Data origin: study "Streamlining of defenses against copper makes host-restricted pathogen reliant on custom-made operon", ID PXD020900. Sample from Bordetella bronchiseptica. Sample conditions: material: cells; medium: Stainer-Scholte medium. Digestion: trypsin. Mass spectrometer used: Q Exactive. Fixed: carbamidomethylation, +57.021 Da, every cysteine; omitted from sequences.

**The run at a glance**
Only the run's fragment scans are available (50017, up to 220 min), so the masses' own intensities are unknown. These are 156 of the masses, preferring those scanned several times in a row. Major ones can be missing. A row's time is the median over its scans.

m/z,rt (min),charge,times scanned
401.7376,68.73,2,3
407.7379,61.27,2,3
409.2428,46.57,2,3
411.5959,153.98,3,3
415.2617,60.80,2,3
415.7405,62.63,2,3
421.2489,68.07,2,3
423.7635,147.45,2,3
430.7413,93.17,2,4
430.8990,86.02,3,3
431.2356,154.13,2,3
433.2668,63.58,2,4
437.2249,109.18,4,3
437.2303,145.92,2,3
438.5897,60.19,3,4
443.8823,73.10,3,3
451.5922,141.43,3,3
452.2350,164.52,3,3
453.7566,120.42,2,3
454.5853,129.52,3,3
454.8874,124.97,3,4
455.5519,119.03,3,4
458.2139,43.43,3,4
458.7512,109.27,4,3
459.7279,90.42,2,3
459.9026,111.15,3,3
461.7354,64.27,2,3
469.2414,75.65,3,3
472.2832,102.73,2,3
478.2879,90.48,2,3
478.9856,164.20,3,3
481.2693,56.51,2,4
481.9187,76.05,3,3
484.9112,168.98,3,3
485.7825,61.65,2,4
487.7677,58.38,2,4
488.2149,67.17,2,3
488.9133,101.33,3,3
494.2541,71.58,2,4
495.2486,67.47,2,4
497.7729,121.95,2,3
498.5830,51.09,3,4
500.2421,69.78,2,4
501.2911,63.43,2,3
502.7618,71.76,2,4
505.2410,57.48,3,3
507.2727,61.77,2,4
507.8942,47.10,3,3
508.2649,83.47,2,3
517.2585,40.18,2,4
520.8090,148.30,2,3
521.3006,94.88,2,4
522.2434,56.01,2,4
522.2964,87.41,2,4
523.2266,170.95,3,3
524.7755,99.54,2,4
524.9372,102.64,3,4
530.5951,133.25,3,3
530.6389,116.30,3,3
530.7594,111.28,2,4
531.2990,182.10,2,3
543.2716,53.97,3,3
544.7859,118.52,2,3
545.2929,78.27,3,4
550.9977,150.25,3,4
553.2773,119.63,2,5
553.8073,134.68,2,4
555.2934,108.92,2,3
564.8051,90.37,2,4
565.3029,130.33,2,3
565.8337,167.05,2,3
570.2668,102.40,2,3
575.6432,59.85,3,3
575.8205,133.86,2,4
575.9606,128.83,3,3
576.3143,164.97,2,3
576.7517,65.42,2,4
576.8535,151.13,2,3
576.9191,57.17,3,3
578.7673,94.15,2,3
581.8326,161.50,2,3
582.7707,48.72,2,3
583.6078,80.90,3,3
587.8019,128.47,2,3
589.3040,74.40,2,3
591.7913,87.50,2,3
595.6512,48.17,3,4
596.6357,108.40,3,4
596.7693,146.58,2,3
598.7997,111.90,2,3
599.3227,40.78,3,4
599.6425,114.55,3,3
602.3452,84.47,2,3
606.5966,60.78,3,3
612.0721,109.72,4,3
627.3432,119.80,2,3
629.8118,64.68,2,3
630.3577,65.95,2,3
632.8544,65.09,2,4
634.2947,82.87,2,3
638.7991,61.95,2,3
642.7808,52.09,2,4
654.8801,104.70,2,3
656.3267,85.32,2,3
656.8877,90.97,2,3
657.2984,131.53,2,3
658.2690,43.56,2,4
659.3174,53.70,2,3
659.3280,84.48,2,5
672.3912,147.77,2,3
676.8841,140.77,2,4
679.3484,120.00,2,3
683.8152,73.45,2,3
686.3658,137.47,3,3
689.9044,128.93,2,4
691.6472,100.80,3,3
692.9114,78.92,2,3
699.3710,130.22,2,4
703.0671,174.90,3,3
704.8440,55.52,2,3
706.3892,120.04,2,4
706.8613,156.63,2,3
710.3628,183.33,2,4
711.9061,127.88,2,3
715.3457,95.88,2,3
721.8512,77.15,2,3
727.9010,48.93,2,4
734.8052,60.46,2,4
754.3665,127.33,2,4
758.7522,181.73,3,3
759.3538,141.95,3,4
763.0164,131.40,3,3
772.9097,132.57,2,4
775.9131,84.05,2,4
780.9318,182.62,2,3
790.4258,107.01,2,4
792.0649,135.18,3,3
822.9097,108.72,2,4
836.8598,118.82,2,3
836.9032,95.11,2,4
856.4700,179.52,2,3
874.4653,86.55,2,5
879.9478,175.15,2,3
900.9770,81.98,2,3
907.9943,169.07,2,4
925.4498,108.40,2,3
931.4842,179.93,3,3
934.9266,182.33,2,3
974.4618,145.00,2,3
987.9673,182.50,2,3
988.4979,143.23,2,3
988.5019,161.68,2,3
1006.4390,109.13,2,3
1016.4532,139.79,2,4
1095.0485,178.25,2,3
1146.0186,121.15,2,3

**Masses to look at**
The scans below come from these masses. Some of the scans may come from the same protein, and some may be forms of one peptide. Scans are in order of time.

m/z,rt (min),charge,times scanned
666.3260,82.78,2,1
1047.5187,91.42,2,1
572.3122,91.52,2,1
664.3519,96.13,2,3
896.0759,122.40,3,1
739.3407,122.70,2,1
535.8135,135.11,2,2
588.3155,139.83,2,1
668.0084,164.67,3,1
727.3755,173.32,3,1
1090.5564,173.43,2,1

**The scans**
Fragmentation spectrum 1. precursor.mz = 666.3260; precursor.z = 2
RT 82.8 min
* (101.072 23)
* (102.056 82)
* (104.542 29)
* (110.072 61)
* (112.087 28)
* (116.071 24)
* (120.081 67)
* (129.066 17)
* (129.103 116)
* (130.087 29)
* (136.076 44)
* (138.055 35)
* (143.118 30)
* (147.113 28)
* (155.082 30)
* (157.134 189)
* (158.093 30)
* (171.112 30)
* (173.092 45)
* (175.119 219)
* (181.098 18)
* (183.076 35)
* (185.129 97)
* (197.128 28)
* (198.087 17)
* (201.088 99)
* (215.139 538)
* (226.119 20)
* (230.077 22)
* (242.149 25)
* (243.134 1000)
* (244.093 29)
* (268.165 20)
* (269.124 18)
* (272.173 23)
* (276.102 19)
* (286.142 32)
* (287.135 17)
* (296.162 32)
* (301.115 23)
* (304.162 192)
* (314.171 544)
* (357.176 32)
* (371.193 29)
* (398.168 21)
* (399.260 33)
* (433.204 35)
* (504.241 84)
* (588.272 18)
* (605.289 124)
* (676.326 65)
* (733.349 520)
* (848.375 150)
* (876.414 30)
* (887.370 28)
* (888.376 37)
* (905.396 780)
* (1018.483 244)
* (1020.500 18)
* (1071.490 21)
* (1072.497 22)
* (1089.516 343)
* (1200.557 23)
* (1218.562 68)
Assigned peaks:
mz,ion
101.072,int(GA-CO)
102.056,imm(E)
112.087,imm(R-NH3)
129.066,int(GA)
143.118,int(LG-CO)
155.082,int(AT-H2O)
157.134,int(AL-CO)
158.093,y1-NH3
171.112,int(LG)
173.092,int(AT)
175.119,y1
183.076,int(EA-H2O)
185.129,int(AL)
201.088,int(EA)
215.139,a2
230.077,int(GDG)
242.149,int(ALG)
243.134,b2
244.093,int(DGA)
286.142,int(LGD)
287.135,y2-NH3
296.162,b3-H2O
301.115,int(GDGA)
304.162,y2
314.171,b3
357.176,int(ALGD)
371.193,int(EALG)
433.204,y3
504.241,y4
605.289,y5
676.326,y6
733.349,y7
848.375,y8
888.376,y9-NH3
905.396,y9
1018.483,y10
1072.497,y11-NH3
1089.516,y11
1200.557,y12-H2O
1218.562,y12
Potential peptides:
1. IEALGDGATAEER	confident
Source protein: Transcriptional regulator, TetR family (L490_0373, A0ABR4R7M5)

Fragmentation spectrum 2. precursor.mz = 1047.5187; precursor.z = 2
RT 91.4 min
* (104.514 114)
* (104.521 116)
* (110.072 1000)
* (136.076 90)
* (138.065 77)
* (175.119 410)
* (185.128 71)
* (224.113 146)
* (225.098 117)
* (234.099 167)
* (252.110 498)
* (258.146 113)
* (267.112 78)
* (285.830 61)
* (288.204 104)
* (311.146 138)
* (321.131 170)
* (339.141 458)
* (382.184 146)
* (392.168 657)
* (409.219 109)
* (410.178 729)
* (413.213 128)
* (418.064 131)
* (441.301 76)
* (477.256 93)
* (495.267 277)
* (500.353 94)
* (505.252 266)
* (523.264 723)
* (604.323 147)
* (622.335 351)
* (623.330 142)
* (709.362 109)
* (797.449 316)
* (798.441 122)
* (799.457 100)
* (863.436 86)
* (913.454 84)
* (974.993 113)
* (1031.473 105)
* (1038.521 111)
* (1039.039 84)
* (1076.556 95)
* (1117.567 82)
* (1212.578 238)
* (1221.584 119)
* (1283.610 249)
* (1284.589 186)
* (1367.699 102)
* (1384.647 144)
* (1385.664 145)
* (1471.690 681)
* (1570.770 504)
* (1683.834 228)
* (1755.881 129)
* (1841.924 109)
Assigned peaks: -
Potential peptides: unassigned

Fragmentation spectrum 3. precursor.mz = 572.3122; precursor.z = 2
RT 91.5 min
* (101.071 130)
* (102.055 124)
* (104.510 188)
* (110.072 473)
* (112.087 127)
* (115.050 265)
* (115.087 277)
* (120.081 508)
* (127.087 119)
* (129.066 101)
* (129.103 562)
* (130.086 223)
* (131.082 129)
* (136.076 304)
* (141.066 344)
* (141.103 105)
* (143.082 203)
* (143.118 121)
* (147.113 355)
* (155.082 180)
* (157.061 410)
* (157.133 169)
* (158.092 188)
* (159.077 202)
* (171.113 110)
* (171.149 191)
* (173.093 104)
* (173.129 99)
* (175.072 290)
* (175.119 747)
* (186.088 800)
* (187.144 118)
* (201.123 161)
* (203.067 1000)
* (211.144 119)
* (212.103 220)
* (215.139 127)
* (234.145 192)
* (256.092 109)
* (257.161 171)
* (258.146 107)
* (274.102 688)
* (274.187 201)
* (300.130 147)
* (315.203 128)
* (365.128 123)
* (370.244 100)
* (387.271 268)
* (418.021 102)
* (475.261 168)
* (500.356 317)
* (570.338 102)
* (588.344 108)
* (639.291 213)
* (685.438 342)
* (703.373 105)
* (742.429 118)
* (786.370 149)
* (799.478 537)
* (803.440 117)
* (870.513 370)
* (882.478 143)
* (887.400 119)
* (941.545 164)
Assigned peaks:
mz,ion
112.087,imm(R-NH3)
158.092,y1-NH3
175.072,a2
175.119,y1
203.067,b2
256.092,b3-H2O
257.161,y2-NH3
274.102,b3
274.187,y2
300.130,int(ANN)
370.244,y3-NH3
387.271,y3
500.356,y4
685.438,y6
799.478,y7
870.513,y8
941.545,y9
Potential peptides:
1. SDAANNALLVR	confident
Source protein: dITP/XTP pyrophosphatase (BB2956, Q7WI95)

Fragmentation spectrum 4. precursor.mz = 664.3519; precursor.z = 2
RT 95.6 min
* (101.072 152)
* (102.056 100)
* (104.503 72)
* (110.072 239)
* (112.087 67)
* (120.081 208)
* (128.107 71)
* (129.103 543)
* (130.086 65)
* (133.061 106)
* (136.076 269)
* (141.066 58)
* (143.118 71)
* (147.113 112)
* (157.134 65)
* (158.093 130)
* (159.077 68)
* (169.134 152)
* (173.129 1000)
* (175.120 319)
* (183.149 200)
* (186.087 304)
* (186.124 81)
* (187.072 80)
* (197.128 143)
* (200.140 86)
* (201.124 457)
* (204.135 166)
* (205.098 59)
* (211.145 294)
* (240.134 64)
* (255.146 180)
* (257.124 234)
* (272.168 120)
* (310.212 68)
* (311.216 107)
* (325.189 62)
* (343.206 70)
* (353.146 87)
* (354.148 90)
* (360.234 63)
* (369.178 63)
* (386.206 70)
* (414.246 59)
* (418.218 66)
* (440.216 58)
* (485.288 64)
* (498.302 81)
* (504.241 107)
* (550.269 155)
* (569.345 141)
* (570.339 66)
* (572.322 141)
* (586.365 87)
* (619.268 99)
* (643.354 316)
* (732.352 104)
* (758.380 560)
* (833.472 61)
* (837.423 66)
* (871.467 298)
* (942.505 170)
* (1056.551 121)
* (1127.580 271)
Assigned peaks:
mz,ion
112.087,imm(R-NH3)
141.066,int(AS-H2O)
158.093,y1-NH3
159.077,int(AS)
173.129,a2
175.120,y1
186.087,int(AN)
187.072,int(DA)
201.124,b2
240.134,int(AAP)
255.146,y2-NH3
257.124,int(ANA)
272.168,y2
343.206,y3
369.178,b4-NH3
386.206,b4
414.246,y4
440.216,b5-NH3
485.288,y5
572.322,y6
643.354,y7
758.380,y8
871.467,y9
942.505,y10
1056.551,b12
1127.580,y12
Potential peptides:
1. TVANAIDASAAAPR	confident
Source protein: Anhydro-N-acetylmuramic acid kinase (anmK, Q7WFC8)

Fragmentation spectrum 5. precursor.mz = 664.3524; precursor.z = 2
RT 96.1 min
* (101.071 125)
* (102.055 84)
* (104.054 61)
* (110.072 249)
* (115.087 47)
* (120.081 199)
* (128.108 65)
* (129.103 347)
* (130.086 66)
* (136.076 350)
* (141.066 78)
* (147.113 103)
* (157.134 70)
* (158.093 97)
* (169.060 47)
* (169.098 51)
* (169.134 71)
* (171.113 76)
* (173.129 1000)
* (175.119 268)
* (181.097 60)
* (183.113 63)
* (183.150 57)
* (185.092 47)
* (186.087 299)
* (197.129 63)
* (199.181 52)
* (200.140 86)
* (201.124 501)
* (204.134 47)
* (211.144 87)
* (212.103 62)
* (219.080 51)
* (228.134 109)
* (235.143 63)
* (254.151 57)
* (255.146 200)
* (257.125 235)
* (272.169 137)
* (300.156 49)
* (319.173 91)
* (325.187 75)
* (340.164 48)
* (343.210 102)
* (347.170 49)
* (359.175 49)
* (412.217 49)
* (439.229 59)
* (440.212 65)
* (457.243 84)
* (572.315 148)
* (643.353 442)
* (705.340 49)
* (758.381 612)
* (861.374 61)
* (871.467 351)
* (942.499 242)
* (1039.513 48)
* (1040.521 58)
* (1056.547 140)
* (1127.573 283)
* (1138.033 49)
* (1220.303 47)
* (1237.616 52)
Same precursor as scan 4. Recurring here: that scan's y2, y3, y6, y7, y8, y9, y10 and y12.
Assigned peaks:
mz,ion
158.093,y1-NH3
169.098,int(AP)
171.113,int(VA)
173.129,a2
175.119,y1
183.113,b2-H2O
186.087,int(AN)
201.124,b2
254.151,b3-H2O
255.146,y2-NH3
257.125,int(ANA)
272.169,y2
300.156,int(AID)
343.210,y3
439.229,b5-H2O
440.212,b5-NH3
457.243,b5
572.315,y6
643.353,y7
758.381,y8
871.467,y9
942.499,y10
1039.513,b12-NH3
1040.521,b12-NH3 iso1
1056.547,b12
1127.573,y12
Potential peptides:
1. TVANAIDASAAAPR	confident
Source protein: Anhydro-N-acetylmuramic acid kinase (anmK, Q7WFC8)

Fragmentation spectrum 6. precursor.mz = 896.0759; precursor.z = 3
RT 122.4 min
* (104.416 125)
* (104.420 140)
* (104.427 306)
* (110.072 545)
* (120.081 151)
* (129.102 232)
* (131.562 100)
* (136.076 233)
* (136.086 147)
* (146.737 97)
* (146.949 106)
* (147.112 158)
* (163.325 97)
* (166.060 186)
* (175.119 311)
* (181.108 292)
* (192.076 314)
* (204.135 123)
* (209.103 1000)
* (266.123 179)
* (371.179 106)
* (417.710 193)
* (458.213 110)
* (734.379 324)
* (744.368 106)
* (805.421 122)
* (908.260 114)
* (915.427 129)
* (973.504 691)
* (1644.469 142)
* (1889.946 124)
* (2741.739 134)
Assigned peaks: -
Potential peptides: unknown

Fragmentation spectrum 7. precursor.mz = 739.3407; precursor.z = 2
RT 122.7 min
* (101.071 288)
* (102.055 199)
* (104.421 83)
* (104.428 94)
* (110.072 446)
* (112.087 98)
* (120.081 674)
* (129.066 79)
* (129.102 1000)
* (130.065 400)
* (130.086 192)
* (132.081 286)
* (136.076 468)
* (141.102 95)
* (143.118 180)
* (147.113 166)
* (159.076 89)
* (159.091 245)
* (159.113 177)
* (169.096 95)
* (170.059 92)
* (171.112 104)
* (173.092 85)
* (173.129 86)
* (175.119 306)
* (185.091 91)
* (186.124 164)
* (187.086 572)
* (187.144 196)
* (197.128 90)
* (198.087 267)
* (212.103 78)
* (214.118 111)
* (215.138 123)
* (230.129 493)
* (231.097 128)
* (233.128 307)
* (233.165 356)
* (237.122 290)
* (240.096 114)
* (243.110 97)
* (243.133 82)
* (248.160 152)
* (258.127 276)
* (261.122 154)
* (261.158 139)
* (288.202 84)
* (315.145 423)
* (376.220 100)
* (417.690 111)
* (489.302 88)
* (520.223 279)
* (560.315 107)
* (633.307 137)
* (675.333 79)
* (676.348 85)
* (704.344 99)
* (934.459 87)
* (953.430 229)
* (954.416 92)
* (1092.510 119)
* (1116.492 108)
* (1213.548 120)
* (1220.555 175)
Assigned peaks:
mz,ion
102.055,imm(E)
159.091,imm(W)
230.129,a2
315.145,b3
520.223,y4
633.307,y5
704.344,y6
1092.510,y10
1220.555,y12
Potential peptides:
1. AWGASATEALKEDE	fairly confident
Source protein: Tripartite tricarboxylate transporter family receptor (L490_0282, A0ABR4R8J2)

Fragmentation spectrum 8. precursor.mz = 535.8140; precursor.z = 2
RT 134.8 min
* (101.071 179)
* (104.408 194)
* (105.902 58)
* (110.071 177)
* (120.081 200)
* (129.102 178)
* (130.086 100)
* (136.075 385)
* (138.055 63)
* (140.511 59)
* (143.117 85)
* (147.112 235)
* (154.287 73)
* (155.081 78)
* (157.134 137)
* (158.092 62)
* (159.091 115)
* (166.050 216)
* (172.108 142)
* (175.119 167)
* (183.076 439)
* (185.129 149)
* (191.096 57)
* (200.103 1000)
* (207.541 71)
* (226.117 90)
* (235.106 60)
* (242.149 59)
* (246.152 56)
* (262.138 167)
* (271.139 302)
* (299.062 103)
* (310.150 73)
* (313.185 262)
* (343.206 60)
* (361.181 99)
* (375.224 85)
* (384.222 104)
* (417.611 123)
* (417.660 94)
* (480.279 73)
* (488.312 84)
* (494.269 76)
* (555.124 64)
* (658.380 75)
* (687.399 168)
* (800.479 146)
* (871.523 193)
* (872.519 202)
Assigned peaks:
mz,ion
101.071,imm(Q)
129.102,y1-H2O
130.086,y1-NH3
147.112,y1
157.134,int(AL-CO)
172.108,a2
183.076,b2-NH3
185.129,int(AL)
200.103,b2
242.149,int(QL)
262.138,y2
271.139,b3
313.185,int(QAL)
375.224,y3
384.222,b4
488.312,y4
687.399,y6
800.479,y7
871.523,y8
872.519,y8 iso1
Potential peptides:
1. AQALAQLLDK	confident
Source protein: dITP/XTP pyrophosphatase (BB2956, Q7WI95)

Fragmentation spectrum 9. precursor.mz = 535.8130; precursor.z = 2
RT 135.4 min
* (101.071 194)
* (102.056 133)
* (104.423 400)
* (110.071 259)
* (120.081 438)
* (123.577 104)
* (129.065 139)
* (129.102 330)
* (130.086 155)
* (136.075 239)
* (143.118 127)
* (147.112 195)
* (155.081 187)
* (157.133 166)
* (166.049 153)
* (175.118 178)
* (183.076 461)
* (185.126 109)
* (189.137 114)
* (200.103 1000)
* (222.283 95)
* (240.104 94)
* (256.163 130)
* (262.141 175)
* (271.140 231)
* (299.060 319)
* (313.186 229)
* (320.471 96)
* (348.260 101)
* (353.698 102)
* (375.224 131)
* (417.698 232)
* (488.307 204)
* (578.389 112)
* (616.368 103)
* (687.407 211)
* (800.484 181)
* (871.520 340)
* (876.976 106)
The same precursor as scan 8. Shared peaks include that scan's b3, y1, y2, y3, y4, y6, y7 and y8.
Assigned peaks:
mz,ion
101.071,imm(Q)
129.102,y1-H2O
130.086,y1-NH3
147.112,y1
157.133,int(AL-CO)
183.076,b2-NH3
185.126,int(AL)
200.103,b2
256.163,int(ALA)
262.141,y2
271.140,b3
313.186,int(QAL)
375.224,y3
488.307,y4
616.368,y5
687.407,y6
800.484,y7
871.520,y8
Potential peptides:
1. AQALAQLLDK	confident
Source protein: dITP/XTP pyrophosphatase (BB2956, Q7WI95)

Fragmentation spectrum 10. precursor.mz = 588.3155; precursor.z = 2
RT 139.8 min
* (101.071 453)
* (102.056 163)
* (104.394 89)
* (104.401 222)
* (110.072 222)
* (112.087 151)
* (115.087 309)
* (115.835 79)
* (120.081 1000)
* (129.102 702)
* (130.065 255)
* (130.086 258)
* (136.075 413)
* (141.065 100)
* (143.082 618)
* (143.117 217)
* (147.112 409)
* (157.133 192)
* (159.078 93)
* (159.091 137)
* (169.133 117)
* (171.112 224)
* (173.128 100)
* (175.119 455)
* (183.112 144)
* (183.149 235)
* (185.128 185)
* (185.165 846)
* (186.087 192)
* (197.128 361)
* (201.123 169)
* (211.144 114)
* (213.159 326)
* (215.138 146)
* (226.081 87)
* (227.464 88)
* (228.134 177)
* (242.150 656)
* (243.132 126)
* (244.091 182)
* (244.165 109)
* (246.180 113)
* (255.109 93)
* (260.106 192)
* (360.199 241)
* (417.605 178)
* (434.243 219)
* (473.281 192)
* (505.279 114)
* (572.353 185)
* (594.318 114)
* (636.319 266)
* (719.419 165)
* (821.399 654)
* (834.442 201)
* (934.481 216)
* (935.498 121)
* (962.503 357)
Assigned peaks:
mz,ion
101.071,imm(Q)
115.087,a2
129.102,y1-H2O
130.086,y1-NH3
143.082,b2
147.112,y1
242.150,b3
246.180,y2
260.106,int(MAG)
360.199,y3-NH3
434.243,y4
505.279,y5
636.319,y6
821.399,y8
934.481,y9
Potential peptides:
1. AAVLGQMAGMVK	confident
Source protein: Transcriptional regulator, TetR family (L490_0373, A0ABR4R7M5)

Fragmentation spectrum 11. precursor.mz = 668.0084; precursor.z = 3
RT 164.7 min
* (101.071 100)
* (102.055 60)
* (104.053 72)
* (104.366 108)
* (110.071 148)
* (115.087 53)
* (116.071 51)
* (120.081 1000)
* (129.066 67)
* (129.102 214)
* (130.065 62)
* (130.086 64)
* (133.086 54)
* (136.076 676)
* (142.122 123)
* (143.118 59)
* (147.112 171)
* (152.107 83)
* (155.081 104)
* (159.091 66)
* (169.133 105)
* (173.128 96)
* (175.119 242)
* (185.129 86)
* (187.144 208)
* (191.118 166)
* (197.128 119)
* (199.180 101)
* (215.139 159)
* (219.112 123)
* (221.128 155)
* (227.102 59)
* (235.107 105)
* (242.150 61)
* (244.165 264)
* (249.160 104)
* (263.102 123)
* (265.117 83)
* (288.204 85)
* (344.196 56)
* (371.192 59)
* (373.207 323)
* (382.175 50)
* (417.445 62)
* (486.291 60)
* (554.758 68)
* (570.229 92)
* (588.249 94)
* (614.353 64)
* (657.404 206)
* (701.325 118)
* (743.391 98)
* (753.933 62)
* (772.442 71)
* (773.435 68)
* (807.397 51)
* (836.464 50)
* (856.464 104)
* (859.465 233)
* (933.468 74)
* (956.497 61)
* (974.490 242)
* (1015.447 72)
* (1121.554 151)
Assigned peaks:
mz,ion
101.071,imm(Q)
102.055,imm(E)
110.071,imm(H)
129.102,y1-H2O
130.086,y1-NH3
136.076,imm(Y)
147.112,y1
371.192,int(IEQ)
373.207,y3
486.291,y4
570.229,b5-H2O
614.353,y5
701.325,b6
743.391,y6
1015.447,b10-H2O
Potential peptides:
1. HGEYTLASSSLIEQLPEK	fairly confident
Source protein: Transcriptional regulator, TetR family (L490_0373, A0ABR4R7M5)

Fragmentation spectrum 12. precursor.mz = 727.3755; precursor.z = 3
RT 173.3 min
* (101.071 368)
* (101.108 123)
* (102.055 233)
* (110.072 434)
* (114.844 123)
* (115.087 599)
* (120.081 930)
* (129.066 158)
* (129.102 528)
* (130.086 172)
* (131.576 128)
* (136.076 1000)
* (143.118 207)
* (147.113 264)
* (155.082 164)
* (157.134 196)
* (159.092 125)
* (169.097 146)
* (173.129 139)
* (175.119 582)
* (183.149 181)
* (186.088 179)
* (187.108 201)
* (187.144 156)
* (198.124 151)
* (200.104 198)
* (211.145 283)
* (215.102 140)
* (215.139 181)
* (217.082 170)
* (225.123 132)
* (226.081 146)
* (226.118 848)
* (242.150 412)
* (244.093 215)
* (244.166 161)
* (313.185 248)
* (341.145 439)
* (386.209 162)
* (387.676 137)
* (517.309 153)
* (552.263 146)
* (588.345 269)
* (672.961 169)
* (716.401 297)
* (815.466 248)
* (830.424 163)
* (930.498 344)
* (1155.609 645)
Assigned peaks:
mz,ion
101.071,imm(Q)
120.081,imm(F)
175.119,y1
225.123,b2-NH3
226.118,int(GPA)
242.150,b2
313.185,b3
341.145,int(PQD)
517.309,y4
588.345,y5
716.401,y6
815.466,y7
930.498,y8
1155.609,y10
Potential peptides:
1. LQAFDGPAPQPQDVQATLQR	fairly confident
Source protein: Anhydro-N-acetylmuramic acid kinase (anmK, Q7WFC8)

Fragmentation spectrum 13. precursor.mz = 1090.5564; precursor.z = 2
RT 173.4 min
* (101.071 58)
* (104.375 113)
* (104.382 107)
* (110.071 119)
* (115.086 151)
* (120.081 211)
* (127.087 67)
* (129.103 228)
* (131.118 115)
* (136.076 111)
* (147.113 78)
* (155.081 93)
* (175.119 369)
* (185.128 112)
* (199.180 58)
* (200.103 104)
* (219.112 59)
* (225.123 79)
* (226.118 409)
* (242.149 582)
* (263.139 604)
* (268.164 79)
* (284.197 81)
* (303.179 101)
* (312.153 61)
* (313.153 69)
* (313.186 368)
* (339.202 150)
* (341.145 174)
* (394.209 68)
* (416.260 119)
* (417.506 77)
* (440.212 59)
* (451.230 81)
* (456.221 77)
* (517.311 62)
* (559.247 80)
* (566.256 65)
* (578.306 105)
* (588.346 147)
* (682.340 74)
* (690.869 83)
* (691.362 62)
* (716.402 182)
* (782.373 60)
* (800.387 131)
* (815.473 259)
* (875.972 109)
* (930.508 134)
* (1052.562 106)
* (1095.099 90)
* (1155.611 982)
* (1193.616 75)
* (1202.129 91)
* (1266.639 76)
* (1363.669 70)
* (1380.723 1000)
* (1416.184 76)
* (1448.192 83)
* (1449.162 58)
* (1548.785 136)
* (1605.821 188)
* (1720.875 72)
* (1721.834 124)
Same neutral mass as scan 12, in a different charge state and at about the same time. Recurring here: that scan's b3, y1, y4, y5, y6, y7, y8 and y10.
Assigned peaks:
mz,ion
101.071,imm(Q)
120.081,imm(F)
127.087,int(GP-CO)
155.081,int(GP)
175.119,y1
200.103,int(QA)
219.112,int(AF)
225.123,b2-NH3
226.118,int(PQ)
242.149,b2
303.179,y2
313.186,b3
341.145,int(PQD)
394.209,int(PAPQ)
416.260,y3
440.212,int(PQDV)
451.230,int(PQPQ)
517.311,y4
566.256,int(PQPQD)
578.306,y10++
588.346,y5
682.340,y12-NH3++
690.869,y12++
716.402,y6
782.373,b8-H2O
800.387,b8
815.473,y7
930.508,y8
1155.611,y10
1266.639,y11-NH3
1363.669,y12-NH3
1380.723,y12
1548.785,y14
1605.821,y15
1720.875,y16
Potential peptides:
1. LQAFDGPAPQPQDVQATLQR	confident
Source protein: Anhydro-N-acetylmuramic acid kinase (anmK, Q7WFC8)

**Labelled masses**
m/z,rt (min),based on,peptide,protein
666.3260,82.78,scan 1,IEALGDGATAEER,"Transcriptional regulator, TetR family (A0ABR4R7M5)"
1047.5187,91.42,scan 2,unassigned,-
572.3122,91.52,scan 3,SDAANNALLVR,BB2956
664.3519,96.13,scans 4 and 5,TVANAIDASAAAPR,anmK
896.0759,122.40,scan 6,unassigned,-
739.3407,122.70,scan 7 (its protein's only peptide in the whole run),AWGASATEALKEDE,Tripartite tricarboxylate transporter family receptor (A0ABR4R8J2) (rests on one peptide)
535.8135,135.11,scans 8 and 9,AQALAQLLDK,BB2956
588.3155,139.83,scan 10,AAVLGQMAGMVK,"Transcriptional regulator, TetR family (A0ABR4R7M5)"
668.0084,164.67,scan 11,HGEYTLASSSLIEQLPEK,"Transcriptional regulator, TetR family (A0ABR4R7M5)"
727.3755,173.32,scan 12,LQAFDGPAPQPQDVQATLQR,anmK
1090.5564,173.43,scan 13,LQAFDGPAPQPQDVQATLQR,anmK

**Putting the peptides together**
- Scans 1, 10 and 11: 3 peptides of Transcriptional regulator, TetR family (L490_0373, A0ABR4R7M5). These scans cover residues 80-92 and 95-124 of its 203 residues.
- Scans 3, 8 and 9: 2 peptides of dITP/XTP pyrophosphatase (BB2956, Q7WI95). These scans cover residues 106-116 and 194-203 of its 213 residues.
- Scans 4, 5, 12 and 13: 2 peptides of Anhydro-N-acetylmuramic acid kinase (anmK, Q7WFC8). These scans cover residues 264-283 and 288-301 of its 378 residues.